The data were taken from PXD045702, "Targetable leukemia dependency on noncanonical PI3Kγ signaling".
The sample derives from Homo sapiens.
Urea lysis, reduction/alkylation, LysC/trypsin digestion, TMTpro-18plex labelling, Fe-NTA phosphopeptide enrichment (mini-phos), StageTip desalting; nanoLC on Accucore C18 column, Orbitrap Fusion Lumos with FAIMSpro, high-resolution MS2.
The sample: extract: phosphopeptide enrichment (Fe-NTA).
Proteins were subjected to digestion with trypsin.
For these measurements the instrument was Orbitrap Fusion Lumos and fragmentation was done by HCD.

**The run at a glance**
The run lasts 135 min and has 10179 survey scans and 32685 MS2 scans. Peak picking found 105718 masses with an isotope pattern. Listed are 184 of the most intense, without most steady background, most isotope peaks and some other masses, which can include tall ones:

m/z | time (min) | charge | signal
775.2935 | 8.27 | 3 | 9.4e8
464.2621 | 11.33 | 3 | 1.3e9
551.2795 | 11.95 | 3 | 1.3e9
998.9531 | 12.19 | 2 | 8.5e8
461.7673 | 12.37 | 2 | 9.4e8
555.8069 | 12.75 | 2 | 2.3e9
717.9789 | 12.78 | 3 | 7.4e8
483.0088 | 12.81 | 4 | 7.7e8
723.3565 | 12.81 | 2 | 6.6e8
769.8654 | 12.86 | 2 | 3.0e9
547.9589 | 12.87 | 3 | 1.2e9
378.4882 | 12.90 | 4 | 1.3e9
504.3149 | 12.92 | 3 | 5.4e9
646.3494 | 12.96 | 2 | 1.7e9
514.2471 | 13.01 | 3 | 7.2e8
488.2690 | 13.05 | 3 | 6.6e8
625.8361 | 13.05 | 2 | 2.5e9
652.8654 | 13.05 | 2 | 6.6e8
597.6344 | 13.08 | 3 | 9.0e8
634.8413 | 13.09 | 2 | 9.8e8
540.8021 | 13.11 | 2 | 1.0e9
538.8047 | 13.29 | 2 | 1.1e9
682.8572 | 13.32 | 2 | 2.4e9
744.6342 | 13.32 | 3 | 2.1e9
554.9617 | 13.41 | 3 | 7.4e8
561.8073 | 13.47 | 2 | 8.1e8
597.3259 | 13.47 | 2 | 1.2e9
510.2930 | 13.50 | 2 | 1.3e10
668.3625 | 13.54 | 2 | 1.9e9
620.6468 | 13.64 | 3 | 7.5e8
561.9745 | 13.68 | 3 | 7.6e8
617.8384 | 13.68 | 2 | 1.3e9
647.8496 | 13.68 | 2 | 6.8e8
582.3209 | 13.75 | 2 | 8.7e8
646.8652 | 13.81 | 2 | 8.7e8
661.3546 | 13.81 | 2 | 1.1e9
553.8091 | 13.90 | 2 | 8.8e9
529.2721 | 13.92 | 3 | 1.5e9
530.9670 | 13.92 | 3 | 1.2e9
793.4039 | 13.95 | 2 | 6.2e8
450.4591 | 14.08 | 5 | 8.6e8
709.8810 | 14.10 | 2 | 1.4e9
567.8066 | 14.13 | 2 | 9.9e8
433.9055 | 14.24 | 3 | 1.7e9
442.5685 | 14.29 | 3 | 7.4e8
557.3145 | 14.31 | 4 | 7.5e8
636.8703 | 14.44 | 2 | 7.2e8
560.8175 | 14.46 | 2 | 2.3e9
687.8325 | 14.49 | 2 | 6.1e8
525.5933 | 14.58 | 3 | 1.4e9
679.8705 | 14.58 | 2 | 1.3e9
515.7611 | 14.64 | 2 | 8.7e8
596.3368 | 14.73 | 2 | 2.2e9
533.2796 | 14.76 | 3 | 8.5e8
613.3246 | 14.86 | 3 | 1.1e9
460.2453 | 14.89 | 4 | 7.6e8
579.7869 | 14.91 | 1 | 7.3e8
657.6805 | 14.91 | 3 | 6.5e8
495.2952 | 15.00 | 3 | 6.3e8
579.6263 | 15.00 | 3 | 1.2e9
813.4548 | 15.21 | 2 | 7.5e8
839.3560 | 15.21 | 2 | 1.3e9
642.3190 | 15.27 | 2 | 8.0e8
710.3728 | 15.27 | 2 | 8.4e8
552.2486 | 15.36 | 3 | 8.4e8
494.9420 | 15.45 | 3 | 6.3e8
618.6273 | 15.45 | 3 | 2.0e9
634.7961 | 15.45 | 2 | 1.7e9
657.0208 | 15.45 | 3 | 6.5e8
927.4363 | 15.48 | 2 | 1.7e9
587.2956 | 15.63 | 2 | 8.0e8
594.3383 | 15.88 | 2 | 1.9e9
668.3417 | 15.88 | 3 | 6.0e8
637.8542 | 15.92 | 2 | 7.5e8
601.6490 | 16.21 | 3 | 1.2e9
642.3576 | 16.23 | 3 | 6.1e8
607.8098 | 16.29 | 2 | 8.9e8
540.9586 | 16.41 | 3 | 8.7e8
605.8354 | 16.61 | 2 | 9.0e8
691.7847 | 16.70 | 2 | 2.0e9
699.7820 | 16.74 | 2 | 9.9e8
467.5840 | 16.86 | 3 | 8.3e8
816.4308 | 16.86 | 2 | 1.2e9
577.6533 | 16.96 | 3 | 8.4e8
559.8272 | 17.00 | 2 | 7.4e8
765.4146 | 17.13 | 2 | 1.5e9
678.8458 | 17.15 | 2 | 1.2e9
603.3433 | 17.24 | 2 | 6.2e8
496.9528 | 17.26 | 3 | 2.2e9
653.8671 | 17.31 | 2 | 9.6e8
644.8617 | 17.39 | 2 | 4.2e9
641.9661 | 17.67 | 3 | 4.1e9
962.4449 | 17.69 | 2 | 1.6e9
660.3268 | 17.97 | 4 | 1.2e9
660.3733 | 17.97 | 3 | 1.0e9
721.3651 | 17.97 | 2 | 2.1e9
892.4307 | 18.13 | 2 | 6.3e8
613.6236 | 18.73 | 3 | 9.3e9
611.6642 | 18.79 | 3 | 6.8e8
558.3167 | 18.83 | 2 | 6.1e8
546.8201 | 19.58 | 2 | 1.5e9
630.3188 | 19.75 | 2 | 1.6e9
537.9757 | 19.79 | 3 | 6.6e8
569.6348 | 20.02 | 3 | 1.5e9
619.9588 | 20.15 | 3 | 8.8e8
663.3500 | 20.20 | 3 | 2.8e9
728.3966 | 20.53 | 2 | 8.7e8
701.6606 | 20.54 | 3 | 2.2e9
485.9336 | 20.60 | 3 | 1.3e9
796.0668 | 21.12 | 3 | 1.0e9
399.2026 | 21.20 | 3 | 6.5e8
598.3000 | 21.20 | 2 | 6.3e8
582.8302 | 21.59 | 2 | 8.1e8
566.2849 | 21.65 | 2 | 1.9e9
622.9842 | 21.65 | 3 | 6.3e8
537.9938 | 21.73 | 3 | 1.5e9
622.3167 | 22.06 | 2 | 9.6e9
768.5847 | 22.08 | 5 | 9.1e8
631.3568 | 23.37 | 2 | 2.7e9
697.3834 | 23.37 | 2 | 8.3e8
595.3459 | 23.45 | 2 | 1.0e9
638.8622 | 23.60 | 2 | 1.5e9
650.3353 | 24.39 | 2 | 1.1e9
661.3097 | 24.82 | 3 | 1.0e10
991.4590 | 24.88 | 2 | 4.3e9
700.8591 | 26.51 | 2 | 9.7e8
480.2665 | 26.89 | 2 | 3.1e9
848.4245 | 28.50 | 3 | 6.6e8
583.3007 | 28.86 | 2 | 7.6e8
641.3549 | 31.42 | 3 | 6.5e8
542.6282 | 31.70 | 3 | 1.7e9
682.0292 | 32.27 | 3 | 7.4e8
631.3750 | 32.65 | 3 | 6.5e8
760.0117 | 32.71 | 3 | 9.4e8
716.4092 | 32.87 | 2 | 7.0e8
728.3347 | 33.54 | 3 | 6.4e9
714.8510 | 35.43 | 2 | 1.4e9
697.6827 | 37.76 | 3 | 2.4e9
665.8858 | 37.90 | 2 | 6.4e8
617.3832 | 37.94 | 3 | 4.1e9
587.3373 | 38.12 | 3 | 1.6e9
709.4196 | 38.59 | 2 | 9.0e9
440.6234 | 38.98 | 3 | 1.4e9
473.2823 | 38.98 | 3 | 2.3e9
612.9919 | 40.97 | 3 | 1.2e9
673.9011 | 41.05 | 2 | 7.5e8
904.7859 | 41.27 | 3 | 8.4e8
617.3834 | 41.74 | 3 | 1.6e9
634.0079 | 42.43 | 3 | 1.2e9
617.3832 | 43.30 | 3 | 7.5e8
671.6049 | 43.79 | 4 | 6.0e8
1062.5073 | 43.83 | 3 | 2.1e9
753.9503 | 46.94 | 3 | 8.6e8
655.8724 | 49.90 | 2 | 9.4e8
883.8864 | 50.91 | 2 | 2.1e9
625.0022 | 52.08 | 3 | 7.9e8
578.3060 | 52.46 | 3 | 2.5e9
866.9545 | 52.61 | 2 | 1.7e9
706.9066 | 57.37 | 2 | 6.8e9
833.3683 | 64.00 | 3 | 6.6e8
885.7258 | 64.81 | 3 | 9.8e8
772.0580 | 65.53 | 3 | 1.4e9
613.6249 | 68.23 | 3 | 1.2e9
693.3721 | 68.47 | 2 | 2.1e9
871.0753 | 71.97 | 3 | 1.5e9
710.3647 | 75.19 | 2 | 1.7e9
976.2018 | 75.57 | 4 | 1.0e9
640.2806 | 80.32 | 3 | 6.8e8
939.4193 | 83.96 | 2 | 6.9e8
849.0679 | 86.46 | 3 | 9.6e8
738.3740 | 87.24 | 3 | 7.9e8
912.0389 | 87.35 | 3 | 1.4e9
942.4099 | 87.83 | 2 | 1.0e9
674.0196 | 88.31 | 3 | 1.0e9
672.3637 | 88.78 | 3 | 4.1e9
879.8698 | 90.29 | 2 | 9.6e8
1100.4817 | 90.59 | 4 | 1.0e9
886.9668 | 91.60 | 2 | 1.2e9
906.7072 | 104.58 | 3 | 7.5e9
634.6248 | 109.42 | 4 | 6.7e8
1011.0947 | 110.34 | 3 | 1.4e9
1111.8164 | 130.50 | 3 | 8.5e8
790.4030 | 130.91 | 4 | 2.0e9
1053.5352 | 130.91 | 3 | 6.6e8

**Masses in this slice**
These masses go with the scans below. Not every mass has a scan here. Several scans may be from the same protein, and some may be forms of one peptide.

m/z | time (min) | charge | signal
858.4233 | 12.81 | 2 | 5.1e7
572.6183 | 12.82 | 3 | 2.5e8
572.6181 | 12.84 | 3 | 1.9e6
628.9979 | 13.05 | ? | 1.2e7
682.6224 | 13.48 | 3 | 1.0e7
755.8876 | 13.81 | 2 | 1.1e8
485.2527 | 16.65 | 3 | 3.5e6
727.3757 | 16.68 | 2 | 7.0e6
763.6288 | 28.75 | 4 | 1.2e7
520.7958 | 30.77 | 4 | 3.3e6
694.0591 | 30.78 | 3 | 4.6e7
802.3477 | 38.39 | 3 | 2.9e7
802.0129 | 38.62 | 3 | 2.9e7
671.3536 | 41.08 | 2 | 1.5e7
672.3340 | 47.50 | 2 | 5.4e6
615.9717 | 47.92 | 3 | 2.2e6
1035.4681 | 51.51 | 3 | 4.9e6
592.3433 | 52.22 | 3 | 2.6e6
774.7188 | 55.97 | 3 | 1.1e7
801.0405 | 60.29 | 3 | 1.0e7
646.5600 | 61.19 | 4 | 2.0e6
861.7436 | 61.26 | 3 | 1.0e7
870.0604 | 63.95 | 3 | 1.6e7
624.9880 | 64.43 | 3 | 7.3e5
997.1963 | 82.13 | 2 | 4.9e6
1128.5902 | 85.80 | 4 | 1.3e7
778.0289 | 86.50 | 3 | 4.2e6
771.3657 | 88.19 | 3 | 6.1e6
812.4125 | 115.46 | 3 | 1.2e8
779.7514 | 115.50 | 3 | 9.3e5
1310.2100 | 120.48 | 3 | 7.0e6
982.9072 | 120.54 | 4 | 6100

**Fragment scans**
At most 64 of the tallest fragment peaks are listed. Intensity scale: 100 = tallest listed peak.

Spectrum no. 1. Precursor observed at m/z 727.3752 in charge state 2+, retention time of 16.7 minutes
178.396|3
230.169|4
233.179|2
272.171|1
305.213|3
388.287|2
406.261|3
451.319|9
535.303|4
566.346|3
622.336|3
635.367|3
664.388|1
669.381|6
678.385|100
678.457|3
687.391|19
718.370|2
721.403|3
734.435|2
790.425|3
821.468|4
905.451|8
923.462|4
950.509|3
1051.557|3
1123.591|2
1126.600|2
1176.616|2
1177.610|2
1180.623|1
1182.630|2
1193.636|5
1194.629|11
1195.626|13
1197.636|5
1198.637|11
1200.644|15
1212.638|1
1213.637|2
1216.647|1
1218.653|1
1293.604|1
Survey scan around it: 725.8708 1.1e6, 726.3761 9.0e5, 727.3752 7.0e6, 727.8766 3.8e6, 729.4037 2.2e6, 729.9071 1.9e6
Best match: (tmtpro)-TESVS(ph)DK(tmtpro) - 99%
Fragment annotation: 678.39: parent-H3PO4^2, 451.32: y1, 905.45: b6-H3PO4, 821.47: y5-H3PO4, 535.30: b2, 305.21: intact tag, 721.40: b4, 635.37: y3-H3PO4, 406.26: b1, 622.34: b3, 790.43: b5-H3PO4, 566.35: y2, 950.51: y6-H3PO4, 718.37: parent-H2O^2, 734.44: y4-H3PO4

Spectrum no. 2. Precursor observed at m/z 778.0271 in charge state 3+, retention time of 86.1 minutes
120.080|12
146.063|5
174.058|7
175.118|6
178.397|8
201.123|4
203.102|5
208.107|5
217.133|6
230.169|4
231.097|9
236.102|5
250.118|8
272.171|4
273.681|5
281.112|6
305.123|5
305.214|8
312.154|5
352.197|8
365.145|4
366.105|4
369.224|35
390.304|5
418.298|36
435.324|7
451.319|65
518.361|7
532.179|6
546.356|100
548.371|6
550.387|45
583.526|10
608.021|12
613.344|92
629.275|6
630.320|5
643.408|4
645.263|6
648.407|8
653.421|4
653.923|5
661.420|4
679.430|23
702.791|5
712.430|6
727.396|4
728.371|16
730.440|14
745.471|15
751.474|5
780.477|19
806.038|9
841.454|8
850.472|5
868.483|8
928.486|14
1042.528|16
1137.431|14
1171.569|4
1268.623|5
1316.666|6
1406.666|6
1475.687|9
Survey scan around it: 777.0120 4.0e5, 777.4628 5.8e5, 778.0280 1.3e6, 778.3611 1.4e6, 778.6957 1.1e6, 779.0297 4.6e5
Best match: (tmtpro)-LQPSS(ph)S(ph)PENSLDPFPPR - 95%
Fragment annotation: 546.36: b2, 613.34: y5, 418.30: b1, 369.22: y3, 728.37: y6, 1042.53: y9, 730.44: b4, 928.49: y8, 120.08: Imm-F, 352.20: y3-NH3, 841.45: y7, 305.21: intact tag, 518.36: a2, 175.12: y1, 712.43: b4-H2O, 1268.62: y11, 390.30: a1, 643.41: b3, 1171.57: y10, 272.17: y2, 201.12: SL internal

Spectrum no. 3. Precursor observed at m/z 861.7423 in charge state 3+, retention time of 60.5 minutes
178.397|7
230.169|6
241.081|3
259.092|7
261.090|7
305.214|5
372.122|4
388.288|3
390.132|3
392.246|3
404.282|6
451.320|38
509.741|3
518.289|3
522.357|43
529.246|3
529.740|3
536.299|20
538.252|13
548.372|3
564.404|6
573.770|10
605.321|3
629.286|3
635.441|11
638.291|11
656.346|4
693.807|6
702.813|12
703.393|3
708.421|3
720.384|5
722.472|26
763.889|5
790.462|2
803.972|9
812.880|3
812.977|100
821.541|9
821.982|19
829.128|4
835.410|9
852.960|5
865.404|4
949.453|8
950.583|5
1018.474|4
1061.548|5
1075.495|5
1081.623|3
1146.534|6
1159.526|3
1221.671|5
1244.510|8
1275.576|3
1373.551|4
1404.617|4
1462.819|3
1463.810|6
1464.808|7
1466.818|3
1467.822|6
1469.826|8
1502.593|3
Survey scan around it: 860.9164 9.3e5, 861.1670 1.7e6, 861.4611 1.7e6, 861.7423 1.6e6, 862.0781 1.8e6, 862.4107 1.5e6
Best match: (tmtpro)-SGSPSDNS(ph)GAEEMEVSLAK(tmtpro) - 99%
Fragment annotation: 522.36: y2, 451.32: y1, 722.47: y4, 536.30: b3, 635.44: y3, 821.54: y5, 835.41: b6, 1244.51: b10, 949.45: b7, 259.09: EE internal, 261.09: EM internal, 1146.53: b10-H3PO4, 720.38: b5, 1075.50: b9-H3PO4, 305.21: intact tag, 950.58: y6, 1018.47: b8-H3PO4, 1373.55: b11, 1404.62: b12-H3PO4, 372.12: EEM-H2O internal, 1275.58: b11-H3PO4, 1502.59: b12, 241.08: EE-H2O internal, 390.13: EEM internal, 518.29: b3-H2O, 1081.62: y7, 392.25: b1

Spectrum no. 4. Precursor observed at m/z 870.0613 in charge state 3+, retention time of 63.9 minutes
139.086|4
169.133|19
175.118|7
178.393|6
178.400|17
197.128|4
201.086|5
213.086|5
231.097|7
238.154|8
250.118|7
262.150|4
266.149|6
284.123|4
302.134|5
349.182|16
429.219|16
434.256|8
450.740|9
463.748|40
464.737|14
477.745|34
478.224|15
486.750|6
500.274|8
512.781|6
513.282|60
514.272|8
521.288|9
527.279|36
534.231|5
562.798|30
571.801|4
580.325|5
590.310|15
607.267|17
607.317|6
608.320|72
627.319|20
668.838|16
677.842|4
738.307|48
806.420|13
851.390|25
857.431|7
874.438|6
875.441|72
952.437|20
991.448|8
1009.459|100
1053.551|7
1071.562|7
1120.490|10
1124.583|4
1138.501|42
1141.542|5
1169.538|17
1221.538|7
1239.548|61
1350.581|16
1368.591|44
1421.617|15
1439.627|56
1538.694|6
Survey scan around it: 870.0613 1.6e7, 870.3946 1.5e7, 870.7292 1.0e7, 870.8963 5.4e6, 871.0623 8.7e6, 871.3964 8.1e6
Best match: (tmtpro)-ESSPTS(ph)PVAETEGTIMEESSR - 98%
Fragment annotation: 1009.46: y9, 608.32: b3, 875.44: b6-H3PO4, 1239.55: y11, 1439.63: y13, 738.31: y6, 1368.59: y12, 1138.50: y10, 851.39: y7, 952.44: y8, 169.13: PV-CO internal, 607.27: y5, 1169.54: b8, 349.18: y3, 1350.58: y12-H2O, 1421.62: y13-H2O, 590.31: b3-H2O, 478.22: y4, 806.42: b5, 1120.49: y10-H2O, 521.29: b2, 434.26: b1, 991.45: y9-H2O, 231.10: ET internal, 175.12: y1, 1221.54: y11-H2O, 1071.56: b8-H3PO4, 1538.69: y14, 580.33: a3, 201.09: AE internal, 1141.54: a8, 213.09: ET-H2O internal, 302.13: AET internal, 284.12: AET-H2O internal, 197.13: PV internal, 262.15: y2

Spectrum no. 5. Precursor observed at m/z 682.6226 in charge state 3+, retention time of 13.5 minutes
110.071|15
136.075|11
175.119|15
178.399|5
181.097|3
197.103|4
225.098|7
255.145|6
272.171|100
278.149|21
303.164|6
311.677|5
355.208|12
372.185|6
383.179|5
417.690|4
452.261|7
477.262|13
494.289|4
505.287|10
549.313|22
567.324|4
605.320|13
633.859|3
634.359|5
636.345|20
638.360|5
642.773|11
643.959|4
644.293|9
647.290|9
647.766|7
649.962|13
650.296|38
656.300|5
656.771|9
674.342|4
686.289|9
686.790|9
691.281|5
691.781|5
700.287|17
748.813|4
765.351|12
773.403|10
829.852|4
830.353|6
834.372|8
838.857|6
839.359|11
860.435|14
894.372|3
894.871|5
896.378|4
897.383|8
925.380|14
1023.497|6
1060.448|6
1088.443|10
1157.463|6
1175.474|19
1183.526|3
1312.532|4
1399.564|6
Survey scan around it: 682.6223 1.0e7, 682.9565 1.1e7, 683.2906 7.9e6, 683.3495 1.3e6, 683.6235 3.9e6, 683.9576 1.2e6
Best match: (tmtpro)-GDQC(cam)C(cam)YSHSPPT(ph)PR - 99%
Fragment annotation: 272.17: y2, 549.31: y5-H3PO4, 636.35: y6-H3PO4, 1175.47: b7, 700.29: b9^2, 110.07: Imm-H, 175.12: y1, 925.38: b5, 860.44: y8-H3PO4, 477.26: b2, 649.96: parent-H3PO4^3, 605.32: b3, 355.21: y3-H3PO4, 765.35: b4, 136.08: Imm-Y, 839.36: b12-H3PO4^2 M+1, 773.40: y7-H3PO4, 1088.44: b6, 647.29: y5, 656.77: b8^2, 897.38: a5, 647.77: b8-H2O^2, 225.10: SH internal, 452.26: y4-H3PO4, 1023.50: y9-H3PO4, 1399.56: b9, 1157.46: b7-H2O, 838.86: b12-H3PO4^2, 1060.45: a6, 255.15: y2-NH3, 691.78: b9-H2O^2 M+1, 691.28: b9-H2O^2, 197.10: SH-CO internal, 1312.53: b8, 748.81: b10^2, 1183.53: y10-H3PO4

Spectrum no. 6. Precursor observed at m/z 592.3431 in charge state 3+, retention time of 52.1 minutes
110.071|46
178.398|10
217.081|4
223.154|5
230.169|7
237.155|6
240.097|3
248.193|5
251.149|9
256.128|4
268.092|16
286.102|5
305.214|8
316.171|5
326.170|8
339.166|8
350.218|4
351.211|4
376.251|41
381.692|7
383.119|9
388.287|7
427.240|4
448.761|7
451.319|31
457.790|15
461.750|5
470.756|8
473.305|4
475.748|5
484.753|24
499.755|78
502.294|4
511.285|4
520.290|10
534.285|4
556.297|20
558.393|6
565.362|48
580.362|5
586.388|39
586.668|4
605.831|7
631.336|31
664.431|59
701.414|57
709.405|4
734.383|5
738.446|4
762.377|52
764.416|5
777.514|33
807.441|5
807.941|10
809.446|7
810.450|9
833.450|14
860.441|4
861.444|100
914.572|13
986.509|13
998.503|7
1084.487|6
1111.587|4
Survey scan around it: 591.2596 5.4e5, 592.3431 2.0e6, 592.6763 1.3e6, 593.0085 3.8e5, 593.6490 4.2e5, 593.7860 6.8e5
Best match: (tmtpro)-S(-h2o)QEMVHLVNK(tmtpro) - 85% / (tmtpro)-SQE(-h2o)MVHLVNK(tmtpro) - 5%
Fragment annotation, taking the likeliest candidate: 861.44: b5, 499.76: b6^2, 664.43: y3, 762.38: b4, 565.36: y2, 110.07: Imm-H, 777.51: y4, 451.32: y1, 631.34: b3, 556.30: b7^2, 457.79: y5^2, 833.45: a5, 914.57: y5, 251.15: HL internal, 305.21: intact tag, 605.83: b8^2, 998.50: b6, 223.15: HL-CO internal, 734.38: a4, 586.67: parent-NH3^3, 350.22: VHL internal, 502.29: b2, 1111.59: b7

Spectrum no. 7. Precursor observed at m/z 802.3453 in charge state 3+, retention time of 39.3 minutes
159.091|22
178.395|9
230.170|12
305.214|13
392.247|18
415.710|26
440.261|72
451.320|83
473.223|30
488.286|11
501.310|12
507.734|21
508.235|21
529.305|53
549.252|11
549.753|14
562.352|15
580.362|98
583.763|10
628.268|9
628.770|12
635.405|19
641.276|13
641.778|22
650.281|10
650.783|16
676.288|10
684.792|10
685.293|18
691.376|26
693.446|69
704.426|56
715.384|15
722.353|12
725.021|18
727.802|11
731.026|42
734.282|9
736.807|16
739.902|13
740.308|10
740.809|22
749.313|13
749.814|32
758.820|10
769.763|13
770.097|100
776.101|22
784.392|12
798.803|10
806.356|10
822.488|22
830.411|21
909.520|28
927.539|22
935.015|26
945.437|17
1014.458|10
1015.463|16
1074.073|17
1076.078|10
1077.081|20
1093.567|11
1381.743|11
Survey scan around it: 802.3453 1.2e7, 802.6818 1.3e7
Best match: (tmtpro)-SHWDDS(ph)TS(ph)DSELEK(tmtpro) as its M+1 isotope - 85% / (tmtpro)-SHWDDS(ph)T(ph)SDSELEK(tmtpro) as its M+1 isotope - 5%
Fragment annotation, taking the likeliest candidate: 580.36: y2, 451.32: y1, 693.45: y3, 529.31: b2, 473.22: b5^2, 909.52: y5, 415.71: b4^2, 822.49: y4, 159.09: Imm-W, 508.24: b6-H3PO4^2 M+1, 830.41: b4, 507.73: b6-H3PO4^2, 392.25: b1, 945.44: b5, 1015.46: b6-H3PO4 M+1, 562.35: y2-H2O, 715.38: b3, 305.21: intact tag, 501.31: a2, 1093.57: y7-H3PO4, 1014.46: b6-H3PO4

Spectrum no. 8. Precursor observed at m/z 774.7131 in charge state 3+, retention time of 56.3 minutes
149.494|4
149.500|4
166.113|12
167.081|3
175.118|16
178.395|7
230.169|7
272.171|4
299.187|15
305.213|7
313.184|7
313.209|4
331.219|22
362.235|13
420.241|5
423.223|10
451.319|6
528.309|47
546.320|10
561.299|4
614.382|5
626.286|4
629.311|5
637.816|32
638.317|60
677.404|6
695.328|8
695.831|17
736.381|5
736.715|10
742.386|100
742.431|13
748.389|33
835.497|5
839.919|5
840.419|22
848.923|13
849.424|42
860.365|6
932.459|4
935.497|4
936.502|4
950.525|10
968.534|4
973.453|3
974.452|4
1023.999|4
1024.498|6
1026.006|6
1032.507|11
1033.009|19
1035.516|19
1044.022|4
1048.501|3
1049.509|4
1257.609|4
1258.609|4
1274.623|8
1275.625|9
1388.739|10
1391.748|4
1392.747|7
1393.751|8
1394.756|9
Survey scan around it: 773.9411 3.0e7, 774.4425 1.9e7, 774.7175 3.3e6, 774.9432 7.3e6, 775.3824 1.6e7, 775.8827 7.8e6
Best match: (tmtpro)-GPS(ph)PPLN(deam)GNILSC(cam)SPDRR - 65% / other - 35%
Fragment annotation: 528.31: b3-H3PO4, 637.82: y11^2, 331.22: y2, 175.12: y1, 362.24: b1, 848.92: y15^2, 166.11: y2^2, 950.53: b7-H3PO4, 423.22: PPLN(deam) internal, 1275.63: y11 M+1, 695.33: y12^2, 1274.62: y11, 305.21: intact tag, 860.37: y7-NH3, 835.50: b6-H3PO4, 839.92: y15-H2O^2, 1049.51: b7 M+1, 974.45: y8-NH3 M+1, 313.21: y2-H2O, 626.29: b3, 1048.50: b7, 973.45: y8-NH3

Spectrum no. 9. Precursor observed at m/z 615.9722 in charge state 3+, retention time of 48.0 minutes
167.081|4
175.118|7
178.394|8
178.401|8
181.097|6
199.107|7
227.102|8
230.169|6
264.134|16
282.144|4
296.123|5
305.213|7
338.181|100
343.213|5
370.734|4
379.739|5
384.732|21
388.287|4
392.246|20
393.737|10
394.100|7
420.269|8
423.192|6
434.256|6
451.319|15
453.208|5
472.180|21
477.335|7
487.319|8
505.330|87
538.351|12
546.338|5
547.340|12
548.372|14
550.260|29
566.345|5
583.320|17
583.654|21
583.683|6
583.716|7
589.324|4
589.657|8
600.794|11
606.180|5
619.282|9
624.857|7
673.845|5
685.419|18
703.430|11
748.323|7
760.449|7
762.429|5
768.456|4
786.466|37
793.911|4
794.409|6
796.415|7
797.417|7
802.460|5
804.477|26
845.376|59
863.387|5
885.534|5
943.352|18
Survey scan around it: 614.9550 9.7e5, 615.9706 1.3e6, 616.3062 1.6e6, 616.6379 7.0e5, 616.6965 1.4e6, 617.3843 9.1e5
Best match: no reliable match

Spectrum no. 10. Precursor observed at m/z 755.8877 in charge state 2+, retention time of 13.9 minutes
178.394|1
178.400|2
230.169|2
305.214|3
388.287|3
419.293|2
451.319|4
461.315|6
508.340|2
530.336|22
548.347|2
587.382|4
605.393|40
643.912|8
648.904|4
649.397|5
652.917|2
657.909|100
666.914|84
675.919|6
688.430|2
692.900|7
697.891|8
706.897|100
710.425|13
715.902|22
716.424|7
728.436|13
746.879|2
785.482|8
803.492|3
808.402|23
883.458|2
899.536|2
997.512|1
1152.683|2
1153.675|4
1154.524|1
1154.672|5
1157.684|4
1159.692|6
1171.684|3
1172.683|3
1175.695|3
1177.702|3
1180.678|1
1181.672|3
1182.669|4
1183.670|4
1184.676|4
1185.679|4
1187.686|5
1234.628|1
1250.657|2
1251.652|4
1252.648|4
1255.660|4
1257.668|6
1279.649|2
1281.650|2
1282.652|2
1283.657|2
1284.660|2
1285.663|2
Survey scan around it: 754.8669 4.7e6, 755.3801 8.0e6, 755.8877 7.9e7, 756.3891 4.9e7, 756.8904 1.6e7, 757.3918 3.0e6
Best match: (tmtpro)-RS(ph)PT(ph)PGK(tmtpro) - 99%
Fragment annotation: 706.90: parent-H3PO4^2, 605.39: y3, 808.40: b4-H3PO4, 530.34: b2-H3PO4, 785.48: y5-H3PO4, 461.32: b1, 587.38: y3-H2O, 451.32: y1, 305.21: intact tag, 688.43: y4-H3PO4, 883.46: y5, 746.88: parent-H2O^2, 508.34: y2

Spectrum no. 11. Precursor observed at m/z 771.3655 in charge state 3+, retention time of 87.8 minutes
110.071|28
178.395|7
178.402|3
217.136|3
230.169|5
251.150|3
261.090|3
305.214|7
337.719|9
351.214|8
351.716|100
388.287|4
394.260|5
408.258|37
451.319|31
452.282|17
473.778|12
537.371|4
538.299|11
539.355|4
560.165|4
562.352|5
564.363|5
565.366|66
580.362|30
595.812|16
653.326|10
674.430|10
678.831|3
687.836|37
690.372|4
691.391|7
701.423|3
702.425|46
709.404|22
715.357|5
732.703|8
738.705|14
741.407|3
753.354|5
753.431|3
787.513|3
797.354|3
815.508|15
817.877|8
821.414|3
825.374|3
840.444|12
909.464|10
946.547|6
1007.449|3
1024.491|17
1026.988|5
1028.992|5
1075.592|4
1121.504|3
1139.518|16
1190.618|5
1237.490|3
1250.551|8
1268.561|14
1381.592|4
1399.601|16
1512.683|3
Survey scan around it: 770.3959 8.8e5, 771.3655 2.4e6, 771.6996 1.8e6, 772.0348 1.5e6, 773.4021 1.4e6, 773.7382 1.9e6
Best match: (tmtpro)-FLHIMEDDS(ph)MEEK(tmtpro) - 90%
Fragment annotation: 351.72: b3^2, 565.37: b2, 702.43: b3, 687.84: b9-H3PO4^2, 408.26: b4^2, 451.32: y1, 580.36: y2, 110.07: Imm-H, 709.40: y3, 1024.49: y6-H3PO4, 452.28: b1, 1399.60: y9-H3PO4, 1139.52: y7-H3PO4, 595.81: b7^2, 815.51: b4, 738.71: parent-H3PO4^3, 1268.56: y8-H3PO4, 840.44: y4, 473.78: b5^2, 538.30: b6^2, 909.46: y5-H3PO4, 674.43: a3, 653.33: b8^2, 817.88: b11-H3PO4^2, 691.39: y3-H2O, 305.21: intact tag, 946.55: b5, 562.35: y2-H2O, 1190.62: b7, 753.35: b10-H3PO4^2, 537.37: a2, 1075.59: b6, 1512.68: y10-H3PO4, 825.37: y11-H3PO4^2, 1237.49: y7, 261.09: ME internal, 787.51: a4, 251.15: LH internal, 1007.45: y5

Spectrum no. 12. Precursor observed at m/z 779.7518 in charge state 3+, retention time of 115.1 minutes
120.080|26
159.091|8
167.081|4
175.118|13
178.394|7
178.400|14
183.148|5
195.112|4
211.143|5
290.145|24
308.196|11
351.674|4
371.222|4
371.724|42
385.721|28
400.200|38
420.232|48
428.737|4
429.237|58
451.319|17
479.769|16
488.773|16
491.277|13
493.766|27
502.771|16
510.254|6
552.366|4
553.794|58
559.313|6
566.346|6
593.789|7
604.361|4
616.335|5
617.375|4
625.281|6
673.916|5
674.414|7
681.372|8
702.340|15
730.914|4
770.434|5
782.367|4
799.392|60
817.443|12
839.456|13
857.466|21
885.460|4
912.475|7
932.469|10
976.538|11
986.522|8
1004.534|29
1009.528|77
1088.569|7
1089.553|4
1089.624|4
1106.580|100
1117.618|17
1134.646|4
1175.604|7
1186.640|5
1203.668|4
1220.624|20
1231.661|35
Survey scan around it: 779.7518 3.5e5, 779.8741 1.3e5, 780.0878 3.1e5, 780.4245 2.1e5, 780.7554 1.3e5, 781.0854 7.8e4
Best match: (tmtpro)-GELS(-h2o)PSFLNPPLPPSIDDR - 80% / (tmtpro)-GELSPS(-h2o)FLNPPLPPSIDDR - 10%
Fragment annotation, taking the likeliest candidate: 1106.58: y10, 1009.53: y9, 799.39: y7, 553.79: y10^2, 400.20: y7^2, 1231.66: b9, 1004.53: b7, 120.08: Imm-F, 290.15: y2, 857.47: b6, 1220.62: y11, 1117.62: b8, 702.34: y6, 175.12: y1, 839.46: b6-H2O, 491.28: b2, 308.20: PPL internal, 976.54: a7, 986.52: b7-H2O, 912.48: y8, 1088.57: y10-H2O, 510.25: PPSID internal, 625.28: PPSIDD internal, 211.14: PL internal, 770.43: b5, 183.15: PL-CO internal, 1089.55: y10-NH3, 1203.67: a9, 195.11: PP internal, 351.67: y6^2, 782.37: y7-NH3, 167.08: S(-h2o)P internal, 1089.62: a8, 604.36: b3

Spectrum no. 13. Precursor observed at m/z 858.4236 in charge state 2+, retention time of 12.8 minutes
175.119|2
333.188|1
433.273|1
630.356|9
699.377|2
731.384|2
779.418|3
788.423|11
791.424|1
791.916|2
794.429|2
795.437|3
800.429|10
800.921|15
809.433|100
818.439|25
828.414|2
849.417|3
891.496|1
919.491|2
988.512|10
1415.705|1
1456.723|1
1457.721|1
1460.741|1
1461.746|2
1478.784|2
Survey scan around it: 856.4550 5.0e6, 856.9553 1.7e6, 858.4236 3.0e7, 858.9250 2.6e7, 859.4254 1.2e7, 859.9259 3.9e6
Best match: (tmtpro)-QGSGRES(ph)PSLASR - 99%
Fragment annotation: 809.43: parent-H3PO4^2, 988.51: b7-H3PO4, 630.36: y6, 849.42: parent-H2O^2, 175.12: y1, 828.41: y8-H3PO4, 919.49: b6, 699.38: y7-H3PO4, 333.19: y3, 433.27: b1, 891.50: a6

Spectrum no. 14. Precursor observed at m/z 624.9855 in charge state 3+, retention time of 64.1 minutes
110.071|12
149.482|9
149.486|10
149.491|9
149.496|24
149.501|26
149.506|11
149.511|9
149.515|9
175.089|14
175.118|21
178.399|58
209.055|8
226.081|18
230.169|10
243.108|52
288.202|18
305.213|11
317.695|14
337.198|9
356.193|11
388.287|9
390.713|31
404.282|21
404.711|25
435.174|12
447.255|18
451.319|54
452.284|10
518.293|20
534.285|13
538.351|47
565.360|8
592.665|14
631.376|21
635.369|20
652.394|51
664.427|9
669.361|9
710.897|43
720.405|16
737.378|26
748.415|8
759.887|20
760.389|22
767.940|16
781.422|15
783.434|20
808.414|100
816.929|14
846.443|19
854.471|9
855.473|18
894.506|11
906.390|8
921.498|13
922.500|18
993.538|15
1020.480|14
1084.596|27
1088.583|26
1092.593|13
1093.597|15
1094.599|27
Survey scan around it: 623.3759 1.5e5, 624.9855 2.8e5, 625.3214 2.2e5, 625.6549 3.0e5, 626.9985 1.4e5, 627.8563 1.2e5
Best match: (tmtpro)-FTDS(ph)AIAMNSK(tmtpro) - 70% / (tmtpro)-FT(ph)DSAIAMNSK(tmtpro) - 30%
Fragment annotation, taking the likeliest candidate: 808.41: b5-H3PO4, 451.32: y1, 652.39: y3, 538.35: y2, 737.38: b4-H3PO4, 635.37: y3-NH3, 783.43: y4, 317.70: y3-H2O^2, 921.50: b6-H3PO4, 305.21: intact tag, 452.28: b1, 854.47: y5, 906.39: b5

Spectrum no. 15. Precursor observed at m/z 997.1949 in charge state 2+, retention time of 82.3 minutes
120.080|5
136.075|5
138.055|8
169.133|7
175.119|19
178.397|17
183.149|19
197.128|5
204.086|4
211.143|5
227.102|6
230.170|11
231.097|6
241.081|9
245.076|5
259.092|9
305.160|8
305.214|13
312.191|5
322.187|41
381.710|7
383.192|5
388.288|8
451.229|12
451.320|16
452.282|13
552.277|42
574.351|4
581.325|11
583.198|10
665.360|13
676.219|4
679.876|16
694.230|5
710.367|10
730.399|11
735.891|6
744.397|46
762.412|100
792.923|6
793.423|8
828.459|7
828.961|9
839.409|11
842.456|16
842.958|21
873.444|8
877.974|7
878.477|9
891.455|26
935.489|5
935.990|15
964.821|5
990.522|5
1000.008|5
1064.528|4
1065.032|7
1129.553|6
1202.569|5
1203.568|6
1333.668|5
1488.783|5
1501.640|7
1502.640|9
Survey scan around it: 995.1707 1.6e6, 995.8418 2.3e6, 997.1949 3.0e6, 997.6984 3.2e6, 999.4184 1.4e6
Best match: unassigned

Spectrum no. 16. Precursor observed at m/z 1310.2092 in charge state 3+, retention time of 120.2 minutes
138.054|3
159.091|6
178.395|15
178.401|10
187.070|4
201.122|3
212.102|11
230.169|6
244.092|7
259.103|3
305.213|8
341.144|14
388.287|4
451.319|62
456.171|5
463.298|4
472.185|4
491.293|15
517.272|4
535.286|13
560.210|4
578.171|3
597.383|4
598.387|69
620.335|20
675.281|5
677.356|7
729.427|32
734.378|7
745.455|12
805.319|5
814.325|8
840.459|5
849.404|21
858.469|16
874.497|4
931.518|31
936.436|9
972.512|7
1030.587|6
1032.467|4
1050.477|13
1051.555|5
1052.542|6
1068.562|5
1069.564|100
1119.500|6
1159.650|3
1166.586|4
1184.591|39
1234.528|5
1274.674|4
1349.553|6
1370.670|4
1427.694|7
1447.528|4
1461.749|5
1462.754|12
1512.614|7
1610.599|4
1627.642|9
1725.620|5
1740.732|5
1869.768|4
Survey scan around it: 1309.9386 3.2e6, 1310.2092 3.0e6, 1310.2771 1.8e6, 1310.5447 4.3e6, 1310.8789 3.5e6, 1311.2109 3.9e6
Best match: (tmtpro)-WEGGDSNS(ph)DDYDLESDMSNGWDPNEMFK(tmtpro) - 99%
Fragment annotation: 1069.56: y6, 598.39: y2, 451.32: y1, 1184.59: y7, 729.43: y3, 849.40: b5, 620.34: b2, 858.47: y4, 491.29: b1, 341.14: PNE internal, 535.29: y6^2, 1050.48: b7, 212.10: PN internal, 1627.64: b12-H3PO4, 936.44: b6, 305.21: intact tag, 734.38: b4, 244.09: NE internal, 1427.69: y9, 1512.61: b11-H3PO4, 972.51: y5, 677.36: b3, 1349.55: b10-H3PO4, 1052.54: y6-NH3, 1119.50: b8-H3PO4, 159.09: Imm-W, 1234.53: b9-H3PO4, 1051.56: y6-H2O, 840.46: y4-H2O, 456.17: DPNE internal, 1740.73: b13-H3PO4, 1725.62: b12, 1447.53: b10, 1610.60: b11, 472.19: PNEM internal, 187.07: EG internal, 1869.77: b14-H3PO4, 1370.67: y8, 1032.47: b7-H2O, 463.30: a1, 1166.59: y7-H2O, 259.10: SNG internal

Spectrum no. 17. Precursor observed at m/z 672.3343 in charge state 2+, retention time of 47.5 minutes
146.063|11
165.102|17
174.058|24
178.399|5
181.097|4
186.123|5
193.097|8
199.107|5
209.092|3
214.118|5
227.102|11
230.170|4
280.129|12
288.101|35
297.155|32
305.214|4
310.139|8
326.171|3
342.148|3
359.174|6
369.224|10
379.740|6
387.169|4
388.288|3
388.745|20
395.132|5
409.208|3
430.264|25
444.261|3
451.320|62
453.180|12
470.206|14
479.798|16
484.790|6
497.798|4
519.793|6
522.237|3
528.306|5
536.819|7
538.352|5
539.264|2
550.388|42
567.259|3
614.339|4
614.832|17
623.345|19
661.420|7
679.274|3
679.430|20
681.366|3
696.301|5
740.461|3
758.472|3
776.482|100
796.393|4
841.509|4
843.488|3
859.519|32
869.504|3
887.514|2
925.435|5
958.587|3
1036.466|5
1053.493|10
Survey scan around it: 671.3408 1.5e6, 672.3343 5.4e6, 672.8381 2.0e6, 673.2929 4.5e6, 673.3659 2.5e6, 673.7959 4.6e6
Best match: (ac)-MNVT(ph)PEVK(tmtpro) - 99%
Fragment annotation: 776.48: y4, 451.32: y1, 550.39: y2, 288.10: b2, 859.52: y5-H3PO4, 430.26: y5-H3PO4^2, 174.06: b1, 679.43: y3, 388.75: y4^2, 623.35: parent-H3PO4^2, 479.80: y6-H3PO4^2, 470.21: b4-H3PO4, 146.06: a1, 227.10: PE internal, 661.42: y3-H2O, 536.82: y7-H3PO4^2, 359.17: a3, 379.74: y4-H2O^2, 214.12: NV internal, 186.12: NV-CO internal, 696.30: b6-H3PO4, 395.13: NVT(ph) internal, 199.11: PE-CO internal, 387.17: b3, 305.21: intact tag, 326.17: PEV internal, 567.26: b5-H3PO4, 958.59: y6-H3PO4, 758.47: y4-H2O, 209.09: PE-H2O internal

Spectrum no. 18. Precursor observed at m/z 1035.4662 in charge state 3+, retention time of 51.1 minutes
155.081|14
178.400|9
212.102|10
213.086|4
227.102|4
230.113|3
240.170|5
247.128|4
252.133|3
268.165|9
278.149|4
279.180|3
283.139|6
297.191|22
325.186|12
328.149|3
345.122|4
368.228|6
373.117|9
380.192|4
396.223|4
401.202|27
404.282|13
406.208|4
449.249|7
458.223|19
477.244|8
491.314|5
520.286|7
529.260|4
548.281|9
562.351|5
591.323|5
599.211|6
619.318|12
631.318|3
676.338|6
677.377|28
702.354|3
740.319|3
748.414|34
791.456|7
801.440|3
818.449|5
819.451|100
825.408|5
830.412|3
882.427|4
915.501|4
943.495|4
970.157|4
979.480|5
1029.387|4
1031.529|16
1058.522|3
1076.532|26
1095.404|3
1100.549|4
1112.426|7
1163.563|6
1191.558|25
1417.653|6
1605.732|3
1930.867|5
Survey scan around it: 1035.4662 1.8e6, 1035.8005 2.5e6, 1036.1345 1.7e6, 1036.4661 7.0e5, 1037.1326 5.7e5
Best match: (tmtpro)-VSADAAPDC(cam)PETSNQT(ph)PPGPGAAAGPGID - 85% / (tmtpro)-VSADAAPDC(cam)PETS(ph)NQTPPGPGAAAGPGID - 10%
Fragment annotation, taking the likeliest candidate: 819.45: b6, 748.41: b5, 677.38: b4, 401.20: y4, 1076.53: y13, 1191.56: b9, 458.22: y5, 1031.53: b8, 155.08: PG internal, 404.28: b1, 325.19: GPGI internal, 212.10: GPG internal, 373.12: PDC(cam) internal, 268.17: PGI internal, 477.24: PPGPGA internal, 791.46: a6, 1417.65: b11, 599.21: PDC(cam)PE internal, 283.14: GPGA internal, 1163.56: a9, 825.41: y10, 562.35: b3, 979.48: y12, 491.31: b2, 1930.87: b16-H3PO4, 380.19: PGPGA internal, 882.43: y11, 529.26: y6, 406.21: PPGPG internal, 247.13: y2, 213.09: PD internal, 227.10: PE internal, 1058.52: y13-H2O, 328.15: PET internal, 252.13: PPG internal, 1605.73: b13, 801.44: b6-H2O

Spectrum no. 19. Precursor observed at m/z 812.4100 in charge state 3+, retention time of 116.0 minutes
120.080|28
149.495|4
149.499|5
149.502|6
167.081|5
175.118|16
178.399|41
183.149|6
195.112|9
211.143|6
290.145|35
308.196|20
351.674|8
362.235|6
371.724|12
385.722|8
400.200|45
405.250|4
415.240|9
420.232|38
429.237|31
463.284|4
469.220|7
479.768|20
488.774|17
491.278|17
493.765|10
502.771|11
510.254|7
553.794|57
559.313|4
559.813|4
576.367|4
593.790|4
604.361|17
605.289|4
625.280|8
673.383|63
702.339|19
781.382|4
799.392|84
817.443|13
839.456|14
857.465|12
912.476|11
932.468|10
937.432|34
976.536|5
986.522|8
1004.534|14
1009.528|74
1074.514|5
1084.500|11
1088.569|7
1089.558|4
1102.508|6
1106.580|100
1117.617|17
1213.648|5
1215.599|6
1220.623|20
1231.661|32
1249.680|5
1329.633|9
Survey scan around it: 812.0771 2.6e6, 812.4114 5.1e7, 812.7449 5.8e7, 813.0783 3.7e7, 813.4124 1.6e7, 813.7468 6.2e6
Best match: (tmtpro)-GELS(ph)PSFLNPPLPPSIDDR - 99%
Fragment annotation: 1106.58: y10, 799.39: y7, 1009.53: y9, 673.38: b4-H3PO4, 553.79: y10^2, 400.20: y7^2, 290.15: y2, 937.43: b6-H2O, 1231.66: b9-H3PO4, 120.08: Imm-F, 308.20: PPL internal, 1220.62: y11, 702.34: y6, 1117.62: b8-H3PO4, 491.28: b2, 604.36: b3, 175.12: y1, 1004.53: b7-H3PO4, 857.47: b6-H3PO4, 912.48: y8, 1084.50: b7-H2O, 195.11: PP internal, 1329.63: b9, 625.28: PPSIDD internal, 351.67: y6^2, 510.25: PPSID internal, 1088.57: y10-H2O, 1215.60: b8, 183.15: PL-CO internal, 1102.51: b7, 211.14: PL internal, 362.24: b1, 1074.51: a7, 1089.56: y10-NH3, 463.28: a2, 781.38: y7-H2O, 605.29: y5, 405.25: PPLP internal, 576.37: a3

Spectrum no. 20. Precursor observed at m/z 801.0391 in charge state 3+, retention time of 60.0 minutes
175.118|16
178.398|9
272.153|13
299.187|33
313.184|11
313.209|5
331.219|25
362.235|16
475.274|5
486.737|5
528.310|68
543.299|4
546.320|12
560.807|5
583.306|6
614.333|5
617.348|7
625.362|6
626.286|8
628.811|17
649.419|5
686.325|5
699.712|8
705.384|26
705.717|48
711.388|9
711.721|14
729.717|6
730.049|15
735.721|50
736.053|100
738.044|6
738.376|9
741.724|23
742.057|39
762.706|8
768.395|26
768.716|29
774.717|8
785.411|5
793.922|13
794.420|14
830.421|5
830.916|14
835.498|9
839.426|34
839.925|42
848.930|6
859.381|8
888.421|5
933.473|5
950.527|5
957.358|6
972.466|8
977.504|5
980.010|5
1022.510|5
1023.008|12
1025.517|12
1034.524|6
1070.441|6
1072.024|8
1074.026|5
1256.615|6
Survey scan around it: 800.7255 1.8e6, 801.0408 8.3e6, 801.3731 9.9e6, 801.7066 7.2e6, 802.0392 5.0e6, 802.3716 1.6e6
Best match: (tmtpro)-GPS(ph)PPLNGNILSC(cam)S(ph)PDRR - 85% / (tmtpro)-GPS(ph)PPLNGNILS(ph)C(cam)SPDRR - 10%
Fragment annotation, taking the likeliest candidate: 528.31: b3-H3PO4, 839.93: y15-H3PO4^2 M+1, 839.43: y15-H3PO4^2, 331.22: y2, 628.81: y11-H3PO4^2, 175.12: y1, 362.24: b1, 272.15: y4^2, 835.50: b6-H3PO4, 859.38: y7-H3PO4, 972.47: y8-H3PO4, 626.29: b3, 1256.62: y11-H3PO4, 957.36: y7, 1070.44: y8, 625.36: b4-H3PO4, 486.74: y8-H3PO4^2, 888.42: y15^2, 933.47: b6, 313.21: y2-H2O, 543.30: y4

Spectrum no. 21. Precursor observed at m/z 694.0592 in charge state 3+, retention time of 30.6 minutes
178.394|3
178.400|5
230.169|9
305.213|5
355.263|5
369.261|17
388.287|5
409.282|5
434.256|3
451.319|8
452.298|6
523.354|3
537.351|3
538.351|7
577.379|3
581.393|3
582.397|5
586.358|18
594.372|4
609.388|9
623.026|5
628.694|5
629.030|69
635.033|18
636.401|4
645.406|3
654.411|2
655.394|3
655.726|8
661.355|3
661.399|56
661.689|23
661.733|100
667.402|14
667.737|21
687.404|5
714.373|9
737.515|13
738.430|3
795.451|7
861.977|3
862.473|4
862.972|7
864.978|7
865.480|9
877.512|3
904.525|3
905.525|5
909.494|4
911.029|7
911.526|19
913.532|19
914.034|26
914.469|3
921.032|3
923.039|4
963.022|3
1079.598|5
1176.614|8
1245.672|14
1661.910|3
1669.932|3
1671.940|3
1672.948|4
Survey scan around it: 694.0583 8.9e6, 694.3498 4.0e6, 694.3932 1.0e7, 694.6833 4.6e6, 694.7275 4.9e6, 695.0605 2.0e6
Best match: (tmtpro)-K(tmtpro)PS(ph)GLNGEASK(tmtpro) - 99%
Fragment annotation: 661.73: parent-H3PO4^3 M+1, 661.40: parent-H3PO4^3, 369.26: b1^2, 1245.67: y10-H3PO4, 737.52: b1, 609.39: y3, 451.32: y1, 538.35: y2, 795.45: y5, 452.30: b3-H3PO4^2, 1079.60: y8, 305.21: intact tag, 687.40: b8-H3PO4^2, 909.49: y6, 594.37: b6-H3PO4^2, 738.43: y4, 537.35: b5-H3PO4^2

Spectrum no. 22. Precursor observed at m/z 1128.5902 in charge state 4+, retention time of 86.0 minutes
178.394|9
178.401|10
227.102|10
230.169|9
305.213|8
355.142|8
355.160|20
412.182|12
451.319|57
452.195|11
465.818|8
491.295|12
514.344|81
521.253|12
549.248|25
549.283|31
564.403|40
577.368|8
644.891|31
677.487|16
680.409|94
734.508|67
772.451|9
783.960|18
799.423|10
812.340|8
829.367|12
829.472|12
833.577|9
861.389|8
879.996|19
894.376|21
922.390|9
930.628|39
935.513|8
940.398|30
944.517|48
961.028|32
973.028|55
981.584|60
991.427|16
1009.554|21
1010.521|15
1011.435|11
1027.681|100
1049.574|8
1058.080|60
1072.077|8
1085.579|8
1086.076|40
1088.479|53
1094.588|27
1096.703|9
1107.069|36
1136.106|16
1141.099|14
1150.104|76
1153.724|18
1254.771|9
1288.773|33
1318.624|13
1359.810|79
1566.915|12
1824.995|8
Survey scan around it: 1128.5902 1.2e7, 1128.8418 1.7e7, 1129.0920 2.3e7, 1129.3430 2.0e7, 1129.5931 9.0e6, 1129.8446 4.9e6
Best match: (tmtpro)-EDK(tmtpro)PPLAPSGGTEGPEQPPPPC(cam)PSQTGS(ph)PPVGLIK(tmtpro) - 98%
Fragment annotation: 1027.68: y7, 680.41: b7^2, 514.34: y7^2, 1359.81: b7, 1150.10: b17^2, 734.51: y4, 981.58: b3, 1058.08: y18-H3PO4^2, 451.32: y1, 973.03: b14^2, 944.52: b13^2, 1086.08: b16^2, 564.40: y2, 930.63: y6, 1107.07: y18^2, 1288.77: b6, 961.03: y16-H3PO4^2, 644.89: b6^2, 549.28: b2, 549.25: PPPPC(cam) internal, 1009.55: y17-H3PO4^2, 355.16: PEQ internal, 880.00: b12^2, 1153.72: y9-H3PO4, 783.96: y13-H3PO4^2, 677.49: y3, 1141.10: b17-H2O^2, 412.18: GPEQ internal, 1566.92: y13-H3PO4, 829.47: b11^2, 491.30: b3^2, 452.20: PPPC(cam) internal, 227.10: PE internal, 1096.70: y8-H3PO4, 772.45: b9^2, 833.58: y5, 1254.77: y10-H3PO4, 577.37: y9-H3PO4^2, 305.21: intact tag, 355.14: PPC(cam) internal, 935.51: b13-H2O^2, 465.82: y6^2

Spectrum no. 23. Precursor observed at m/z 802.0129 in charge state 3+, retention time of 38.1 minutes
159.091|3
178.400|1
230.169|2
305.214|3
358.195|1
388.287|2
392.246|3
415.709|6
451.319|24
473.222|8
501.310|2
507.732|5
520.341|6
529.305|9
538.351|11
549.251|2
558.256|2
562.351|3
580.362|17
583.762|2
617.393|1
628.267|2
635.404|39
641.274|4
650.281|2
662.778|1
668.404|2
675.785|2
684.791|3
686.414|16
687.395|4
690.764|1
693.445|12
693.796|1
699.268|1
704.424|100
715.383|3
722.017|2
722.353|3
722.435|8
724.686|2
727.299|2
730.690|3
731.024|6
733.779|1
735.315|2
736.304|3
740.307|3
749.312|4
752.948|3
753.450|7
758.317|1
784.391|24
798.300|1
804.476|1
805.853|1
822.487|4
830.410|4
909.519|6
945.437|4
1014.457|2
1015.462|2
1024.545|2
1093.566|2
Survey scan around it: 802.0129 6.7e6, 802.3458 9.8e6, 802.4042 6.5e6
Best match: (tmtpro)-SHWDDS(ph)TS(ph)DSELEK(tmtpro) - 95%
Fragment annotation: 451.32: y1, 580.36: y2, 693.45: y3, 529.31: b2, 473.22: b5^2, 415.71: b4^2, 909.52: y5, 507.73: b6-H3PO4^2, 830.41: b4, 945.44: b5, 822.49: y4, 159.09: Imm-W, 715.38: b3, 305.21: intact tag, 562.35: y2-H2O, 392.25: b1, 1015.46: b6-H3PO4 M+1, 1014.46: b6-H3PO4, 1093.57: y7-H3PO4, 1024.55: y6, 501.31: a2, 558.26: b7-H3PO4^2, 699.27: b9-H3PO4^2, 358.20: b3^2, 804.48: y4-H2O

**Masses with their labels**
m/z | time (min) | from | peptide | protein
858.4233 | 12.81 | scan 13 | (tmtpro)-QGSGRES(ph)PSLASR | ATXN2L
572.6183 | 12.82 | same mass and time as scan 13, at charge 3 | (tmtpro)-QGSGRES(ph)PSLASR | ATXN2L
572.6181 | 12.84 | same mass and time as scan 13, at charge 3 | (tmtpro)-QGSGRES(ph)PSLASR | ATXN2L
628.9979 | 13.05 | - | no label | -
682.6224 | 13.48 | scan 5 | (tmtpro)-GDQC(cam)C(cam)YSHSPPT(ph)PR | TRMT1
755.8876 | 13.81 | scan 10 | (tmtpro)-RS(ph)PT(ph)PGK(tmtpro) | MAP1A
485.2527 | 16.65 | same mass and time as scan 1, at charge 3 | (tmtpro)-TESVS(ph)DK(tmtpro) | ATXN2L
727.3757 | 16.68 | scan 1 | (tmtpro)-TESVS(ph)DK(tmtpro) | ATXN2L
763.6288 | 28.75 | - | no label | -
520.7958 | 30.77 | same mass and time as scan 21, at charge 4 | (tmtpro)-K(tmtpro)PS(ph)GLNGEASK(tmtpro) | CD44
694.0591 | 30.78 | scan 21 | (tmtpro)-K(tmtpro)PS(ph)GLNGEASK(tmtpro) | CD44
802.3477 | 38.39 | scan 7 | (tmtpro)-SHWDDS(ph)TS(ph)DSELEK(tmtpro) as its M+1 isotope (site uncertain) | MAP1A
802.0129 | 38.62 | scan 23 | (tmtpro)-SHWDDS(ph)TS(ph)DSELEK(tmtpro) | MAP1A
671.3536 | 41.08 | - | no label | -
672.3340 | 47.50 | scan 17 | (ac)-MNVT(ph)PEVK(tmtpro) | GPATCH4
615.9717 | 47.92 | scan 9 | no label | -
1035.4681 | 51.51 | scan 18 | (tmtpro)-VSADAAPDC(cam)PETSNQT(ph)PPGPGAAAGPGID (site uncertain) | TRMT1
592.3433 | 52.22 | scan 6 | (tmtpro)-S(-h2o)QEMVHLVNK(tmtpro) (site uncertain) | CD44
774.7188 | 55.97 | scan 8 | (tmtpro)-GPS(ph)PPLN(deam)GNILSC(cam)SPDRR (uncertain) | MAP1A, if the peptide is right
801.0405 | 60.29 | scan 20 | (tmtpro)-GPS(ph)PPLNGNILSC(cam)S(ph)PDRR (site uncertain) | MAP1A
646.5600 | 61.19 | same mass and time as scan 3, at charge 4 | (tmtpro)-SGSPSDNS(ph)GAEEMEVSLAK(tmtpro) | AKT1
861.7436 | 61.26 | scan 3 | (tmtpro)-SGSPSDNS(ph)GAEEMEVSLAK(tmtpro) | AKT1
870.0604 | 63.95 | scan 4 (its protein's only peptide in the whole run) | (tmtpro)-ESSPTS(ph)PVAETEGTIMEESSR | UBR2 (rests on one peptide)
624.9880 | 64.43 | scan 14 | (tmtpro)-FTDS(ph)AIAMNSK(tmtpro) (site uncertain) | ATXN2L
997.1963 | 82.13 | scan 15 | no label | -
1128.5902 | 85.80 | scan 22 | (tmtpro)-EDK(tmtpro)PPLAPSGGTEGPEQPPPPC(cam)PSQTGS(ph)PPVGLIK(tmtpro) | ATXN2L
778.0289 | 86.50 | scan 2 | (tmtpro)-LQPSS(ph)S(ph)PENSLDPFPPR | ATXN2L
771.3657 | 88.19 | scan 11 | (tmtpro)-FLHIMEDDS(ph)MEEK(tmtpro) | KDM5A
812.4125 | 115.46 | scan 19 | (tmtpro)-GELS(ph)PSFLNPPLPPSIDDR | MAP1A
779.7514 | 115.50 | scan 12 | (tmtpro)-GELS(-h2o)PSFLNPPLPPSIDDR (site uncertain) | MAP1A
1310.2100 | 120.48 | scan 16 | (tmtpro)-WEGGDSNS(ph)DDYDLESDMSNGWDPNEMFK(tmtpro) | ATXN2L
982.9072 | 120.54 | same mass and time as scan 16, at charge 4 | (tmtpro)-WEGGDSNS(ph)DDYDLESDMSNGWDPNEMFK(tmtpro) | ATXN2L

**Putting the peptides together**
- Scans 1, 2, 13, 14, 16 and 22: 6 peptides of Ataxin-2-like protein (ATXN2L, Q8WWM7). These scans cover residues 208-218, 231-258, 333-345, 554-570 and 600-641 of its 1075 residues.
- Scans 5 and 18: 2 peptides of tRNA (guanine(26)-N(2))-dimethyltransferase (TRMT1, Q9NXH9). These scans cover residues 617-659 of its 659 residues.
- Scans 6 and 21: 2 peptides of CD44 antigen (CD44, P16070). These scans cover residues 695-715 of its 742 residues.
- Scans 7, 10, 12, 19, 20 and 23: 4 peptides of Microtubule-associated protein 1A (MAP1A, P78559). These scans cover residues 2072-2089, 2099-2112, 2446-2464 and 2628-2634 of its 2803 residues. Scan 8 may belong here too.